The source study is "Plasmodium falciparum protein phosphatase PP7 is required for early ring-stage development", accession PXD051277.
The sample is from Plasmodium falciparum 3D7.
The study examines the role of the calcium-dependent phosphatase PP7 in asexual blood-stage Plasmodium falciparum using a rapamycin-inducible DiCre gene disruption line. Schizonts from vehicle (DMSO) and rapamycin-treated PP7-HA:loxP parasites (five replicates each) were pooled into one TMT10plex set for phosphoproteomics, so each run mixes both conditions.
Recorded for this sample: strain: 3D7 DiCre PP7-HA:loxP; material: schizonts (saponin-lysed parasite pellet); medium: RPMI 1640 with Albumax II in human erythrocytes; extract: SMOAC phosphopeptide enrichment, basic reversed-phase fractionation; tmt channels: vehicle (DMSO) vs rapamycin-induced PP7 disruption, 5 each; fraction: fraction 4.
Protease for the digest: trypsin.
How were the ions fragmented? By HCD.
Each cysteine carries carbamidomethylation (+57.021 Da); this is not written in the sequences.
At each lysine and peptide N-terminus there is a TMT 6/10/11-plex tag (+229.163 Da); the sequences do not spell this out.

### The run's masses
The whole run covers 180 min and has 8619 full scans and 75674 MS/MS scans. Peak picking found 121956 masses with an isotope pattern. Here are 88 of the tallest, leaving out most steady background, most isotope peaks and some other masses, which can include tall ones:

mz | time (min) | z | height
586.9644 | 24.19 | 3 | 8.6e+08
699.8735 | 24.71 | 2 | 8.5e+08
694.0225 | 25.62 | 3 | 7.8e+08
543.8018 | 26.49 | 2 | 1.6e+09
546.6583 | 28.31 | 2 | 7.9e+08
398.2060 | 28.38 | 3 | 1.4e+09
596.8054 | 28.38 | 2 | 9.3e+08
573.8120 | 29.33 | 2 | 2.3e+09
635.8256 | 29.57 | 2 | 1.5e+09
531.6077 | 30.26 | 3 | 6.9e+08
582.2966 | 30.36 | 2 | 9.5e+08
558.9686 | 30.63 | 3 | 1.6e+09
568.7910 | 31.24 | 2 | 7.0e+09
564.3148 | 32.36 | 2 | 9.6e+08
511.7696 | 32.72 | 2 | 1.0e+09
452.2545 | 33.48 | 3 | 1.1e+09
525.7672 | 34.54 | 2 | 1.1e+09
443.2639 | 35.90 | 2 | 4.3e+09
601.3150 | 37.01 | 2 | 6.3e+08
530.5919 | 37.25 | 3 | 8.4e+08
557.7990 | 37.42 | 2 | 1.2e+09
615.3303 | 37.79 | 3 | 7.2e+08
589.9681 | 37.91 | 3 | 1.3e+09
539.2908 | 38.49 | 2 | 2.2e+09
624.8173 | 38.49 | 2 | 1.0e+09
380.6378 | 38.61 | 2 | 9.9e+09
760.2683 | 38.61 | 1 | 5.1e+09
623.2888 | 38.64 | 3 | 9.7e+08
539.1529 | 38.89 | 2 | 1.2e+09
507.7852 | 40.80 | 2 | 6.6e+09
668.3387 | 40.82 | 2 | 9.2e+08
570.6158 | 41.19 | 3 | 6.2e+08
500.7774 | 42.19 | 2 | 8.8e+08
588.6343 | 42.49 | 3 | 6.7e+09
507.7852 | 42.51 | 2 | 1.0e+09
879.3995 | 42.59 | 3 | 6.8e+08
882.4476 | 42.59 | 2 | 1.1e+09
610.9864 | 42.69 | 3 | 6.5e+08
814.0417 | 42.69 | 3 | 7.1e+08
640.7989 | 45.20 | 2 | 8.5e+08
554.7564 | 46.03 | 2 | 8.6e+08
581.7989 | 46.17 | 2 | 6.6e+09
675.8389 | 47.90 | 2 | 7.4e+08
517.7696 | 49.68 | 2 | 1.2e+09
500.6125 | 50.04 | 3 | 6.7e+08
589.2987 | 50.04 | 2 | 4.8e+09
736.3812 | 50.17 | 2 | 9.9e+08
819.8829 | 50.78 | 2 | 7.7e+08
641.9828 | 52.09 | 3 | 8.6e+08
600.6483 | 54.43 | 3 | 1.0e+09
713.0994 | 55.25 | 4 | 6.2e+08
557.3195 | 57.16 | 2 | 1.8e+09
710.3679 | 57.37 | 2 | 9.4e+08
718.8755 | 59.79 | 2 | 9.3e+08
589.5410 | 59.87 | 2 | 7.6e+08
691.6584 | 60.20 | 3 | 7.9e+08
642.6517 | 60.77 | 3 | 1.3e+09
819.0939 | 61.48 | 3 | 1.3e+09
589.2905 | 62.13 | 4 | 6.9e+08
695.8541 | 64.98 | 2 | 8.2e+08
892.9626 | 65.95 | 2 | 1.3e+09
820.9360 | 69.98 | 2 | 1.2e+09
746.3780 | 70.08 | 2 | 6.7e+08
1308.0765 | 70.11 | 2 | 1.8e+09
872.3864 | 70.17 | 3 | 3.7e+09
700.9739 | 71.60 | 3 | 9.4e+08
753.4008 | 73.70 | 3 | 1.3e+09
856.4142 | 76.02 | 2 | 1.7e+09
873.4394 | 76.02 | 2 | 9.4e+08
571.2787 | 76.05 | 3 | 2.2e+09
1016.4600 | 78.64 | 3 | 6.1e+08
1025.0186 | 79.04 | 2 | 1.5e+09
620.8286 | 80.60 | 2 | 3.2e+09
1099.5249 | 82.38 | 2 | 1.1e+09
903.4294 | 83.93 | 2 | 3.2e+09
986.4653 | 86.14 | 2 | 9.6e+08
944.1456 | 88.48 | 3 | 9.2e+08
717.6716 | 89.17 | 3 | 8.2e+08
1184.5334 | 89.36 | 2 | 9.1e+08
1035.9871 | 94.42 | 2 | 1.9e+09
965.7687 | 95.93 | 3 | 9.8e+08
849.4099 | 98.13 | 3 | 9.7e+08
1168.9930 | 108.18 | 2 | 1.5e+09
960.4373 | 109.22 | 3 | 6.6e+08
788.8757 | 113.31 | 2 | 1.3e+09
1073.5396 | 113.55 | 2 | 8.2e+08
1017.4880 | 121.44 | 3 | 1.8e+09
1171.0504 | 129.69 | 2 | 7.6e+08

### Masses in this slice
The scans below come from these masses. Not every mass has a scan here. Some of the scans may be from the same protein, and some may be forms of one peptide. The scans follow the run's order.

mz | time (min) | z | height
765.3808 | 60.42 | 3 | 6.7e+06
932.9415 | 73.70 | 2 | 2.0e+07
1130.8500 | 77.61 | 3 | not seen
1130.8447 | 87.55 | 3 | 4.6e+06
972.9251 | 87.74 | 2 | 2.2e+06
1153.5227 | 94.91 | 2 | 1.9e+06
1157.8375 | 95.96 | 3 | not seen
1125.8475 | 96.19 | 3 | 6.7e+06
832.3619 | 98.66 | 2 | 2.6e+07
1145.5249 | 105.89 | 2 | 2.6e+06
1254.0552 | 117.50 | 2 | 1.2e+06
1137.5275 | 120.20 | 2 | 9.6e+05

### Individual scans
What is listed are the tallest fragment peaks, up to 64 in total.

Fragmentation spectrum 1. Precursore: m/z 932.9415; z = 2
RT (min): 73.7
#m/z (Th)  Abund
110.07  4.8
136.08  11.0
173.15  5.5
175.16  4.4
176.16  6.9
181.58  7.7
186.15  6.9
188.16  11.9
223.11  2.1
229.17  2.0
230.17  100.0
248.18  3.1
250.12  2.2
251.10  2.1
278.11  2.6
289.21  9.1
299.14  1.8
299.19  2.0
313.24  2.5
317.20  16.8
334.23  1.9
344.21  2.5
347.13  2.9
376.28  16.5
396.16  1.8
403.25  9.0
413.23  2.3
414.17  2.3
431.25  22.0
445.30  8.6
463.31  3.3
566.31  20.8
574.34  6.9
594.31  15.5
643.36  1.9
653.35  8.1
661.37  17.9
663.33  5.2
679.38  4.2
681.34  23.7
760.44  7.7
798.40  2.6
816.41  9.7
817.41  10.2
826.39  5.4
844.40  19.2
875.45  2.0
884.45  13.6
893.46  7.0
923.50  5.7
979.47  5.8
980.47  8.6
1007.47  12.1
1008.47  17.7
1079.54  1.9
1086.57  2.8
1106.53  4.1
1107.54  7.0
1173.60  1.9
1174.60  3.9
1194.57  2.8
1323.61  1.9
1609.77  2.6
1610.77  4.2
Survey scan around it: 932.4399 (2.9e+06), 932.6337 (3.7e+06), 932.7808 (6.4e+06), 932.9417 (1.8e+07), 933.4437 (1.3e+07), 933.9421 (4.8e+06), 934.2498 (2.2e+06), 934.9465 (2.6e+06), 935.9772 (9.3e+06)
Hits:
1. SNYSYYVS(ph)ESK | low, 60%
2. SNYSYYVSES(ph)K | very low, 35%
Positional isomers that this scan does not fully resolve.
Source protein: DNA2/NAM7 helicase, putative (PF3D7_1010200, Q8IJU3)
Peak assignments, taking the likeliest candidate: 136.08 (Imm-Y) | 223.11 (YS-CO internal) | 230.17 (cleaved tag) | 250.12 (NY-CO internal) | 251.10 (YS internal) | 278.11 (NY internal) | 289.21 (a1) | 317.20 (b1) | 376.28 (y1) | 396.16 (YSY-H2O internal) | 403.25 (a2) | 413.23 (b2-H2O) | 414.17 (YSY internal) | 431.25 (b2) | 445.30 (y2-H2O) | 463.31 (y2) | 566.31 (a3) | 574.34 (y3-H2O) | 594.31 (b3) | 653.35 (a4) | 661.37 (y4-H3PO4) | 663.33 (b4-H2O) | 681.34 (b4) | 760.44 (y5-H3PO4) | 816.41 (a5) | 817.41 (a5 isotope) | 826.39 (b5-H2O) | 844.40 (b5) | 923.50 (y6-H3PO4) | 979.47 (a6) | 1007.47 (b6) | 1086.57 (y7-H3PO4) | 1106.53 (b7) | 1173.60 (y8-H3PO4)

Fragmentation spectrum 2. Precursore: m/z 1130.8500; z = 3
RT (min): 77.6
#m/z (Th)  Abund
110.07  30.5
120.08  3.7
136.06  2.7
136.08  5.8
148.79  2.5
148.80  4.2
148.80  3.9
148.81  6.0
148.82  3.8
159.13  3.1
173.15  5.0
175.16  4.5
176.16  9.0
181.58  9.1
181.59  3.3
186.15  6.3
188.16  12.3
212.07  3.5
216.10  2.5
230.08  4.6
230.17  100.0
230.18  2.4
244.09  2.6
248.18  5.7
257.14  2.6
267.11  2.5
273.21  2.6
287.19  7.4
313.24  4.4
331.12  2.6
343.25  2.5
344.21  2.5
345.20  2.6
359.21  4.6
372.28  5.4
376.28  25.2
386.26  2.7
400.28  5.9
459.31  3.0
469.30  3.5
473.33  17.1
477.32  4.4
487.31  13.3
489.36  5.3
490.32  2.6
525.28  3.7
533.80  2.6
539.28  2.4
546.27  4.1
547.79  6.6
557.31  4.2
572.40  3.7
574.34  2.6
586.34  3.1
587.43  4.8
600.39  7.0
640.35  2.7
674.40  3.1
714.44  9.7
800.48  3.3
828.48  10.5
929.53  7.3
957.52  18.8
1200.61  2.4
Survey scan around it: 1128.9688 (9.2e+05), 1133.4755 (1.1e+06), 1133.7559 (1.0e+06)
Hits:
1. GISLNNEHFENDTNDVLNS(ph)DDM(ox)NTK | medium, 75%
2. GISLNNEHFENDT(ph)NDVLNSDDM(ox)NTK | very low, 15%
Positional isomers that this scan does not fully resolve.
Source protein: DNA2/NAM7 helicase, putative (PF3D7_1010200, Q8IJU3)
Peak assignments, taking the likeliest candidate: 110.07 (Imm-H) | 120.08 (Imm-F) | 230.17 (cleaved tag) | 287.19 (b1) | 331.12 (NDT internal) | 372.28 (a2) | 376.28 (y1) | 400.28 (b2) | 459.31 (a3) | 469.30 (b3-H2O) | 477.32 (y2) | 487.31 (b3) | 539.28 (b8-NH3^2) | 547.79 (b8^2) | 572.40 (a4) | 574.34 (y3-NH3) | 600.39 (b4) | 674.40 (y4-CH4SO) | 714.44 (b5) | 800.48 (a6) | 828.48 (b6) | 929.53 (a7) | 957.52 (b7)

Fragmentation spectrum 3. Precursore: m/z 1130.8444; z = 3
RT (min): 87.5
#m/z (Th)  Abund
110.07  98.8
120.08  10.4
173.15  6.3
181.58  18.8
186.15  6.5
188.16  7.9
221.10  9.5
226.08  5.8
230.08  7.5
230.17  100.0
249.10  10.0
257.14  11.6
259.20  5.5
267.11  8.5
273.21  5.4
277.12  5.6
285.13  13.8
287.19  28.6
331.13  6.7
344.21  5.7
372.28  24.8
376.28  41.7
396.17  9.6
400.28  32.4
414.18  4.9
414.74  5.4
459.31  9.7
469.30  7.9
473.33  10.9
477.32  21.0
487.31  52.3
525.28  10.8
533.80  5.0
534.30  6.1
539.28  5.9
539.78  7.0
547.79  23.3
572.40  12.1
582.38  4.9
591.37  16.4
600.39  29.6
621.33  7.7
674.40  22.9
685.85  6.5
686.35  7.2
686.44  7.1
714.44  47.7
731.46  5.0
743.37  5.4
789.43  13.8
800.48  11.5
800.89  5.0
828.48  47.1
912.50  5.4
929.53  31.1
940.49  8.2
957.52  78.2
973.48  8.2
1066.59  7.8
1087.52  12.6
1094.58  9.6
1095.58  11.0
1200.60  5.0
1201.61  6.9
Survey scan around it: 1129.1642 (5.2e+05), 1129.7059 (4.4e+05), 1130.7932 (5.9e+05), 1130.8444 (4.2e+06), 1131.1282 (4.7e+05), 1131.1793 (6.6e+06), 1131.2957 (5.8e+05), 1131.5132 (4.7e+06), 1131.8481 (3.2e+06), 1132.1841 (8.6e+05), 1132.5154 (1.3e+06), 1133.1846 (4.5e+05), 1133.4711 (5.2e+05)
Hits:
1. GISLNNEHFENDTNDVLNS(ph)DDM(ox)NTK | medium, 80%
2. GISLNNEHFENDT(ph)NDVLNSDDM(ox)NTK | very low, 20%
Positional isomers that this scan does not fully resolve.
Source protein: DNA2/NAM7 helicase, putative (PF3D7_1010200, Q8IJU3)
Peak assignments, taking the likeliest candidate: 110.07 (Imm-H) | 120.08 (Imm-F) | 230.08 (ND internal) | 230.17 (cleaved tag) | 249.10 (EH-H2O internal) | 257.14 (HF-CO internal) | 259.20 (a1) | 267.11 (EH internal) | 277.12 (FE internal) | 285.13 (HF internal) | 287.19 (b1) | 331.13 (NDT internal) | 372.28 (a2) | 376.28 (y1) | 396.17 (EHF-H2O internal) | 400.28 (b2) | 414.18 (EHF internal) | 459.31 (a3) | 469.30 (b3-H2O) | 477.32 (y2) | 487.31 (b3) | 539.28 (b8-NH3^2) | 539.78 (b8-NH3^2 isotope) | 547.79 (b8^2) | 572.40 (a4) | 582.38 (b4-H2O) | 591.37 (y3) | 600.39 (b4) | 621.33 (b9^2) | 674.40 (y4-CH4SO) | 685.85 (b10^2) | 686.35 (b10^2 isotope) | 686.44 (a5) | 714.44 (b5) | 789.43 (y5-CH4SO) | 800.48 (a6) | 828.48 (b6) | 929.53 (a7) | 940.49 (b7-NH3) | 957.52 (b7) | 1066.59 (a8) | 1094.58 (b8) | 1095.58 (b8 isotope)

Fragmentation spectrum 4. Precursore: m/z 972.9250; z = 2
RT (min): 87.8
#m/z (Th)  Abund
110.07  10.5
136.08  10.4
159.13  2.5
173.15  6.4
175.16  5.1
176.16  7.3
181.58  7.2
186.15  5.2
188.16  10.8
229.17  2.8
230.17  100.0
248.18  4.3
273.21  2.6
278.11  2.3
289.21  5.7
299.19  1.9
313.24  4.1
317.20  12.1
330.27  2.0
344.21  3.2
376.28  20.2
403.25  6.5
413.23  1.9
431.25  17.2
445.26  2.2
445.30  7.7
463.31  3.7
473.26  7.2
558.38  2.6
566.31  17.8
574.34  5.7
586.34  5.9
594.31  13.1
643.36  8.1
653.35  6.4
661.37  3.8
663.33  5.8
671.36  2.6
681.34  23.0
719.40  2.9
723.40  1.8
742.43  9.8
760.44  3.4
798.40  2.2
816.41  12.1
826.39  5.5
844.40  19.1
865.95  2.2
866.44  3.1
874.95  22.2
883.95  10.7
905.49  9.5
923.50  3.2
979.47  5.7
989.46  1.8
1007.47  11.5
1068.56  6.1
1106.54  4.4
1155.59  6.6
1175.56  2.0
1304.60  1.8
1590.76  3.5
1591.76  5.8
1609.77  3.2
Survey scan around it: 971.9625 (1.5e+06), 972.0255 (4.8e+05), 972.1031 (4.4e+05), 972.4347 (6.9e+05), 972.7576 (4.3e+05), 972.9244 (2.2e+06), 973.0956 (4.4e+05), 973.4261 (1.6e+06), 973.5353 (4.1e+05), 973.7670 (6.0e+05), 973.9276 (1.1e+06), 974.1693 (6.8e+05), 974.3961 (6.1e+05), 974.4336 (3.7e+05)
Hits:
1. SNYSYYVS(ph)ES(ph)K | fairly high, 95%
Source protein: DNA2/NAM7 helicase, putative (PF3D7_1010200, Q8IJU3)
Peak assignments: 136.08 (Imm-Y) | 230.17 (cleaved tag) | 289.21 (a1) | 317.20 (b1) | 376.28 (y1) | 403.25 (a2) | 413.23 (b2-H2O) | 431.25 (b2) | 445.30 (y2-H3PO4) | 566.31 (a3) | 574.34 (y3-H3PO4) | 594.31 (b3) | 653.35 (a4) | 663.33 (b4-H2O) | 681.34 (b4) | 816.41 (a5) | 826.39 (b5-H2O) | 844.40 (b5) | 979.47 (a6) | 989.46 (b6-H2O) | 1007.47 (b6) | 1106.54 (b7) | 1175.56 (b8-H3PO4) | 1304.60 (b9-H3PO4)

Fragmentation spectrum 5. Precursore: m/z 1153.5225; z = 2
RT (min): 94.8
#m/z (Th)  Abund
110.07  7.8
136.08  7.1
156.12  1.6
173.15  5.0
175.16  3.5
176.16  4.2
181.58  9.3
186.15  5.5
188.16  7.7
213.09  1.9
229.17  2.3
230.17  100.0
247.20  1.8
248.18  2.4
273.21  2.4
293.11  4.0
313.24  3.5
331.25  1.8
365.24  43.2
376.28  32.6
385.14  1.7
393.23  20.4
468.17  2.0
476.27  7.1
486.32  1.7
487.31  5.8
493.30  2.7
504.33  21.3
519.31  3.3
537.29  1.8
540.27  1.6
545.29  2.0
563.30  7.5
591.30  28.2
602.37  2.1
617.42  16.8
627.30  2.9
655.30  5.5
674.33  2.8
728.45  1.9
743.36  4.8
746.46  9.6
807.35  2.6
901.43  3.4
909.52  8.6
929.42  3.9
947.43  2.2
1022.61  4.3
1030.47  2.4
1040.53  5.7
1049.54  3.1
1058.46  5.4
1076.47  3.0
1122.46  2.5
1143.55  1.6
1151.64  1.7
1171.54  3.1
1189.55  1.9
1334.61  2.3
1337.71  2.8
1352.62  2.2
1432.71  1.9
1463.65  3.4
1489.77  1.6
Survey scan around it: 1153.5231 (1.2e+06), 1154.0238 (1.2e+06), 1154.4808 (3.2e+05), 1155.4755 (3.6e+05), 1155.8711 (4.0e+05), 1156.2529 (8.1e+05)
Hits:
1. YM(ox)DM(ox)S(ph)GEELYEIQK | high, 99%
Source protein: DNA2/NAM7 helicase, putative (PF3D7_1010200, Q8IJU3)
Peak assignments: 136.08 (Imm-Y) | 230.17 (cleaved tag) | 365.24 (a1) | 376.28 (y1) | 393.23 (b1) | 476.27 (b2-CH4SO) | 486.32 (y2-H2O) | 487.31 (y2-NH3) | 504.33 (y2) | 540.27 (b2) | 591.30 (b3-CH4SO) | 617.42 (y3) | 627.30 (a3) | 655.30 (b3) | 728.45 (y4-H2O) | 746.46 (y4) | 909.52 (y5) | 1022.61 (y6) | 1151.64 (y7) | 1337.71 (y9)

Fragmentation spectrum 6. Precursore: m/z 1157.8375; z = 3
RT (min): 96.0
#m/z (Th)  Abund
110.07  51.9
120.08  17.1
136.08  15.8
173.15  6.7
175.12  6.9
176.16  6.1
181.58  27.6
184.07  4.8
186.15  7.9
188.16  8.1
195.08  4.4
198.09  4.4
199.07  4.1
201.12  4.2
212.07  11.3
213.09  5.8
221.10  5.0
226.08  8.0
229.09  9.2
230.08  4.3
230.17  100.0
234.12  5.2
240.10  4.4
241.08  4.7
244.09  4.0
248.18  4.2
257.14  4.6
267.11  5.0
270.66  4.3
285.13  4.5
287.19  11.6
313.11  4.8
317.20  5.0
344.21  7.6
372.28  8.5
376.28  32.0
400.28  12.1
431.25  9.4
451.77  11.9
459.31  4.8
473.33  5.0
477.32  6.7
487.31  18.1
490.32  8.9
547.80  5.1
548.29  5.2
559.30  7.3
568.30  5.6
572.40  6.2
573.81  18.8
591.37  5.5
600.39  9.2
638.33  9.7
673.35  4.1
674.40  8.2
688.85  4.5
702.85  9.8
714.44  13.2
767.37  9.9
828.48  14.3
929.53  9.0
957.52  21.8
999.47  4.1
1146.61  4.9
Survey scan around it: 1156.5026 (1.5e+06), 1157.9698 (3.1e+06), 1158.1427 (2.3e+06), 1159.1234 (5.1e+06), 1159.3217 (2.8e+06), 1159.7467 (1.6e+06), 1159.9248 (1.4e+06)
Hits:
1. GISLNNEHFENDT(ph)NDVLNS(ph)DDM(ox)NTK as its M+1 isotope | medium, 80%
Source protein: DNA2/NAM7 helicase, putative (PF3D7_1010200, Q8IJU3), if the peptide is right
Peak assignments: 110.07 (Imm-H) | 120.08 (Imm-F) | 230.17 (cleaved tag) | 287.19 (b1) | 372.28 (a2) | 376.28 (y1) | 400.28 (b2) | 459.31 (a3) | 477.32 (y2) | 487.31 (b3) | 547.80 (b8^2) | 548.29 (b8^2 isotope) | 572.40 (a4) | 591.37 (y3) | 600.39 (b4) | 674.40 (y4-CH4SO) | 714.44 (b5) | 828.48 (b6) | 929.53 (a7) | 957.52 (b7)

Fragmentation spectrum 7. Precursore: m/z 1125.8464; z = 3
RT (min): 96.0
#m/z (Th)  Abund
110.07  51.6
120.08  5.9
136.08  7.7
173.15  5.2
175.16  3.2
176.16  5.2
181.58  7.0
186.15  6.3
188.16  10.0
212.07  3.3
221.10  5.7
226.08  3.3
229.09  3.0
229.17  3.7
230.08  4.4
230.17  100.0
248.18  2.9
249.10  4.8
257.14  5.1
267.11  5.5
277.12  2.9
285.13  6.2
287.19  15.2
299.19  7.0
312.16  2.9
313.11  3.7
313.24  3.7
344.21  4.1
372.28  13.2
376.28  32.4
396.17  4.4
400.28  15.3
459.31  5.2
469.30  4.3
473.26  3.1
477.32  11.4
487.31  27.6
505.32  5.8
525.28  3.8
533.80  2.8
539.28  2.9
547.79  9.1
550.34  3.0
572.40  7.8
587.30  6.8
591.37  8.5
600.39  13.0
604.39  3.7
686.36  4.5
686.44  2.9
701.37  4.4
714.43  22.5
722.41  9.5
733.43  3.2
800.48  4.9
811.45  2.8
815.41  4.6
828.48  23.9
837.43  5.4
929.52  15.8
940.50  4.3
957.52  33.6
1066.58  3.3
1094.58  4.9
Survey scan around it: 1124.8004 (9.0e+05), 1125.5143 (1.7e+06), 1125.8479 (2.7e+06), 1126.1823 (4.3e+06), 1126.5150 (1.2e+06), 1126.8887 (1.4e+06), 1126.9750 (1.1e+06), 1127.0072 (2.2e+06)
Hits:
1. GISLNNEHFENDTNDVLNS(ph)DDMNTK as its M+1 isotope | medium, 80%
2. GISLNNEHFENDT(ph)NDVLNSDDMNTK as its M+1 isotope | very low, 15%
Positional isomers that this scan does not fully resolve.
Source protein: DNA2/NAM7 helicase, putative (PF3D7_1010200, Q8IJU3)
Peak assignments, taking the likeliest candidate: 110.07 (Imm-H) | 120.08 (Imm-F) | 229.09 (NN internal) | 230.08 (ND internal) | 230.17 (cleaved tag) | 249.10 (EH-H2O internal) | 257.14 (HF-CO internal) | 267.11 (EH internal) | 277.12 (FE internal) | 285.13 (HF internal) | 287.19 (b1) | 372.28 (a2) | 376.28 (y1) | 400.28 (b2) | 459.31 (a3) | 469.30 (b3-H2O) | 477.32 (y2) | 487.31 (b3) | 539.28 (b8-NH3^2) | 547.79 (b8^2) | 572.40 (a4) | 591.37 (y3) | 600.39 (b4) | 686.44 (a5) | 714.43 (b5) | 722.41 (y4) | 800.48 (a6) | 811.45 (b6-NH3) | 828.48 (b6) | 837.43 (y5) | 929.52 (a7) | 940.50 (b7-NH3) | 957.52 (b7) | 1066.58 (a8) | 1094.58 (b8)

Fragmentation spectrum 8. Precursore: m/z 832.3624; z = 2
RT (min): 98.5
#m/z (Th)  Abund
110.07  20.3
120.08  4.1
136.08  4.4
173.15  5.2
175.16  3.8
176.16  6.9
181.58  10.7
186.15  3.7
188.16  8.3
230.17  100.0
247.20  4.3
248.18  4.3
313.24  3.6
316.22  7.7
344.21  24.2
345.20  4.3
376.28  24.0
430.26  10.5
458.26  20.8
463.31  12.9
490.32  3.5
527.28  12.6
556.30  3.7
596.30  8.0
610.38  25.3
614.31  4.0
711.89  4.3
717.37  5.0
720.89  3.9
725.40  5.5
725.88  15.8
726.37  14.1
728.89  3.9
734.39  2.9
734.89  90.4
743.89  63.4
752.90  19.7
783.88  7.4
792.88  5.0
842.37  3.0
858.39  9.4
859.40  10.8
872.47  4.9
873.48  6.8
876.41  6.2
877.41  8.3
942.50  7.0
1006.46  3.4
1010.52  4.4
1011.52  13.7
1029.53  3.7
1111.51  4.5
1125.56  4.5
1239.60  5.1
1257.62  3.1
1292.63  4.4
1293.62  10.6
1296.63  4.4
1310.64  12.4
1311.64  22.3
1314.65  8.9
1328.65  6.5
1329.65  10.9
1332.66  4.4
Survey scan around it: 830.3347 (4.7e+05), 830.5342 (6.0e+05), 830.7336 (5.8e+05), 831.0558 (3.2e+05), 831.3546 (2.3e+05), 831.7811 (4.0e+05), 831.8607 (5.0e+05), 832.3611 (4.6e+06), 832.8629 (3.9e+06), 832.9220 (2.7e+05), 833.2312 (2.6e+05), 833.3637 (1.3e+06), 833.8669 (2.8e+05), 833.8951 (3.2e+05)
Hits:
1. NNS(ph)S(ph)FDFSK | high, 99%
Source protein: DNA2/NAM7 helicase, putative (PF3D7_1010200, Q8IJU3)
Peak assignments: 120.08 (Imm-F) | 230.17 (cleaved tag) | 316.22 (a1) | 344.21 (b1) | 376.28 (y1) | 430.26 (a2) | 458.26 (b2) | 463.31 (y2) | 527.28 (b3-H3PO4) | 610.38 (y3) | 725.40 (y4) | 872.47 (y5)

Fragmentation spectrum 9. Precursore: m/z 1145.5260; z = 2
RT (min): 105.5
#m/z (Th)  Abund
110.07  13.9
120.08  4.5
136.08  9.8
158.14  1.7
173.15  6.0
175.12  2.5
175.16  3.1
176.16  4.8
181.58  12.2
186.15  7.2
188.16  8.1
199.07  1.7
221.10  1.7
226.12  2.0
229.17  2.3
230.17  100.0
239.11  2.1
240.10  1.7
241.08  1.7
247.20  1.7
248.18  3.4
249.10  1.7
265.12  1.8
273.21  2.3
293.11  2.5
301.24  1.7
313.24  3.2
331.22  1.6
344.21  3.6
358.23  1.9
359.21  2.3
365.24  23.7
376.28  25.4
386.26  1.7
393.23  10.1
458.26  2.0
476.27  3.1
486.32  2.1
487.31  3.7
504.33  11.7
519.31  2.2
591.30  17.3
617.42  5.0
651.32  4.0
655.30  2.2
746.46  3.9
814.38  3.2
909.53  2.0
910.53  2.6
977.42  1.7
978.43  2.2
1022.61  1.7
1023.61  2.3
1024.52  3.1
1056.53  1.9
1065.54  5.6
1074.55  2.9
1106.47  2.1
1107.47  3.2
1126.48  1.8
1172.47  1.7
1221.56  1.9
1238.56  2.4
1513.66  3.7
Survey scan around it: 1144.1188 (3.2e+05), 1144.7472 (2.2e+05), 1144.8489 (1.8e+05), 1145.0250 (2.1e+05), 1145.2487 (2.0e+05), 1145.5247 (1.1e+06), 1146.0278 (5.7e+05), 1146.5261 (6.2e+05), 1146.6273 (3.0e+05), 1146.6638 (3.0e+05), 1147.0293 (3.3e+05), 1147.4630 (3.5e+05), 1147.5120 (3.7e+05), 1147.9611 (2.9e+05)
Relative to scan 5, this peptide measures about 15.99 Da lighter. The peaks in common include scan 5's b1, b3, y1, y2, y3, y4, y5 and y6.
Hits:
1. YM(ox)DMS(ph)GEELYEIQK | fairly high, 95%
Source protein: DNA2/NAM7 helicase, putative (PF3D7_1010200, Q8IJU3)
Peak assignments: 136.08 (Imm-Y) | 230.17 (cleaved tag) | 365.24 (a1) | 376.28 (y1) | 393.23 (b1) | 476.27 (b2-CH4SO) | 486.32 (y2-H2O) | 487.31 (y2-NH3) | 504.33 (y2) | 591.30 (b3-CH4SO) | 617.42 (y3) | 655.30 (b3) | 746.46 (y4) | 909.53 (y5) | 1022.61 (y6)

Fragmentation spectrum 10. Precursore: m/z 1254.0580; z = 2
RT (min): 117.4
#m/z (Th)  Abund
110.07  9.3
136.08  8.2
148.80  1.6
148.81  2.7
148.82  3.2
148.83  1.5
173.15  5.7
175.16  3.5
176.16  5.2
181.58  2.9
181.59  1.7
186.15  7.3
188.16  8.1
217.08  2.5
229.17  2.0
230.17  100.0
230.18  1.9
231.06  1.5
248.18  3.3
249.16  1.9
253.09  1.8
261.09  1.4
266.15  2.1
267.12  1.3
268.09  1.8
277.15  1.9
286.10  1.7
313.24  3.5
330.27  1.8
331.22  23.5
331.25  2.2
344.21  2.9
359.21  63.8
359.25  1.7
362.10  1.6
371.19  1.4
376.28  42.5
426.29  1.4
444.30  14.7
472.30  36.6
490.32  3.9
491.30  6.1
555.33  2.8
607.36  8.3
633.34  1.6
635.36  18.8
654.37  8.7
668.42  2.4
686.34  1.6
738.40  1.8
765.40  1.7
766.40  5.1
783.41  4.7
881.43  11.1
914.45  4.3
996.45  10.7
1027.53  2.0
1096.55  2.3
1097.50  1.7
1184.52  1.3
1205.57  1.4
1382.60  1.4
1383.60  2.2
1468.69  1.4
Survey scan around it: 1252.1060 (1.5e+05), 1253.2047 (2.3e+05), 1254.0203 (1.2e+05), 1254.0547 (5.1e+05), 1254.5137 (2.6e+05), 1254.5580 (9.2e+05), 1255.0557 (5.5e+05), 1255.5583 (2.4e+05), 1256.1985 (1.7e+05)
Hits:
1. ELYMDDTSES(ph)LMEYDK | fairly high, 95%
Source protein: DNA2/NAM7 helicase, putative (PF3D7_1010200, Q8IJU3)
Peak assignments: 136.08 (Imm-Y) | 217.08 (DT internal) | 230.17 (cleaved tag) | 231.06 (DD internal) | 249.16 (LY-CO internal) | 261.09 (ME internal) | 277.15 (LY internal) | 331.22 (a1) | 359.21 (b1) | 359.25 (y1-NH3) | 362.10 (MDD internal) | 376.28 (y1) | 444.30 (a2) | 472.30 (b2) | 491.30 (y2) | 607.36 (a3) | 635.36 (b3) | 654.37 (y3) | 738.40 (a4) | 765.40 (y4-H2O) | 766.40 (b4) | 783.41 (y4) | 881.43 (b5) | 914.45 (y5) | 996.45 (b6) | 1027.53 (y6) | 1096.55 (y7-H3PO4) | 1097.50 (b7) | 1184.52 (b8) | 1382.60 (b10-H3PO4) | 1383.60 (b10-H3PO4 isotope)

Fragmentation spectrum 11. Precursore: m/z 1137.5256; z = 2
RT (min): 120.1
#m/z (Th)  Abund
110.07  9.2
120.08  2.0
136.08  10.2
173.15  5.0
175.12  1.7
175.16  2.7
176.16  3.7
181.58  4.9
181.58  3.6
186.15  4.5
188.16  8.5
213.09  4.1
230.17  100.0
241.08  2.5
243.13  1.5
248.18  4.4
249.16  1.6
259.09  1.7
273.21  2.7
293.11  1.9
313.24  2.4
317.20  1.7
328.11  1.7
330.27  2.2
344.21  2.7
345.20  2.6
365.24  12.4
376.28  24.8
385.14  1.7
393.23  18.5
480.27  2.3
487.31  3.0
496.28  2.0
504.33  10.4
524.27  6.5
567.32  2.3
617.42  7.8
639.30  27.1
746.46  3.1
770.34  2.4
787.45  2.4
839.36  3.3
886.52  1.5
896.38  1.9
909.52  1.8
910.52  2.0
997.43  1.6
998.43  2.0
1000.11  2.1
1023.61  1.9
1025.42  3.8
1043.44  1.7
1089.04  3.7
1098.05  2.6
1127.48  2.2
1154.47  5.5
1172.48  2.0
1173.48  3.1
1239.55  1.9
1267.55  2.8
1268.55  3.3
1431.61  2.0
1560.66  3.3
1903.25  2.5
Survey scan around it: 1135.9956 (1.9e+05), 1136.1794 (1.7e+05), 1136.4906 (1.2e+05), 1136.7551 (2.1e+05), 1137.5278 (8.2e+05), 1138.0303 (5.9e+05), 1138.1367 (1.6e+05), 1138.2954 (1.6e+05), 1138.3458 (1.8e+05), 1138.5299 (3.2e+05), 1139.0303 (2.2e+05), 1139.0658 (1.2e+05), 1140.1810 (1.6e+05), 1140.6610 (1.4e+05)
Relative to scan 9, this peptide measures about 16.00 Da lighter. Shared peaks include that scan's b1, y1, y2, y3, y4 and y5. Moved by the same mass: that scan's b3 to 639.30.
Hits:
1. YMDMS(ph)GEELYEIQK | fairly high, 95%
Source protein: DNA2/NAM7 helicase, putative (PF3D7_1010200, Q8IJU3)
Peak assignments: 136.08 (Imm-Y) | 230.17 (cleaved tag) | 365.24 (a1) | 376.28 (y1) | 393.23 (b1) | 487.31 (y2-NH3) | 496.28 (a2) | 504.33 (y2) | 524.27 (b2) | 617.42 (y3) | 639.30 (b3) | 746.46 (y4) | 770.34 (b4) | 839.36 (b5-H3PO4) | 896.38 (b6-H3PO4) | 909.52 (y5) | 910.52 (y5 isotope) | 1025.42 (b7-H3PO4) | 1154.47 (b8-H3PO4) | 1267.55 (b9-H3PO4) | 1268.55 (b9-H3PO4 isotope)

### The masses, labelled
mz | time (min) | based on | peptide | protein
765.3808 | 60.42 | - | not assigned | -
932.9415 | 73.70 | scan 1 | SNYSYYVS(ph)ESK (site uncertain) | DNA2/NAM7 helicase, putative (Q8IJU3)
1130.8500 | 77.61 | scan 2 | GISLNNEHFENDTNDVLNS(ph)DDM(ox)NTK (site uncertain) | DNA2/NAM7 helicase, putative (Q8IJU3)
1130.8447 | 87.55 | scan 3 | GISLNNEHFENDTNDVLNS(ph)DDM(ox)NTK (site uncertain) | DNA2/NAM7 helicase, putative (Q8IJU3)
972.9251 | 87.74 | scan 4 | SNYSYYVS(ph)ES(ph)K | DNA2/NAM7 helicase, putative (Q8IJU3)
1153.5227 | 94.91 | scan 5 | YM(ox)DM(ox)S(ph)GEELYEIQK | DNA2/NAM7 helicase, putative (Q8IJU3)
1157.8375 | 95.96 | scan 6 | GISLNNEHFENDT(ph)NDVLNS(ph)DDM(ox)NTK as its M+1 isotope (uncertain) | DNA2/NAM7 helicase, putative (Q8IJU3), if the peptide is right
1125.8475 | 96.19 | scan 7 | GISLNNEHFENDTNDVLNS(ph)DDMNTK as its M+1 isotope (site uncertain) | DNA2/NAM7 helicase, putative (Q8IJU3)
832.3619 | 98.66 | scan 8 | NNS(ph)S(ph)FDFSK | DNA2/NAM7 helicase, putative (Q8IJU3)
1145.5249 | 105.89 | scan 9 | YM(ox)DMS(ph)GEELYEIQK | DNA2/NAM7 helicase, putative (Q8IJU3)
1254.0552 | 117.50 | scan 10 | ELYMDDTSES(ph)LMEYDK | DNA2/NAM7 helicase, putative (Q8IJU3)
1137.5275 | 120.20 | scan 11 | YMDMS(ph)GEELYEIQK | DNA2/NAM7 helicase, putative (Q8IJU3)

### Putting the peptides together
- Scans 1, 2, 3, 4, 5, 7, 8, 9, 10 and 11: 5 peptides of DNA2/NAM7 helicase, putative (PF3D7_1010200, Q8IJU3). These scans cover residues 910-920, 1609-1631, 1661-1676 and 1745-1769 of its 1839 residues. Scan 6 may belong here too.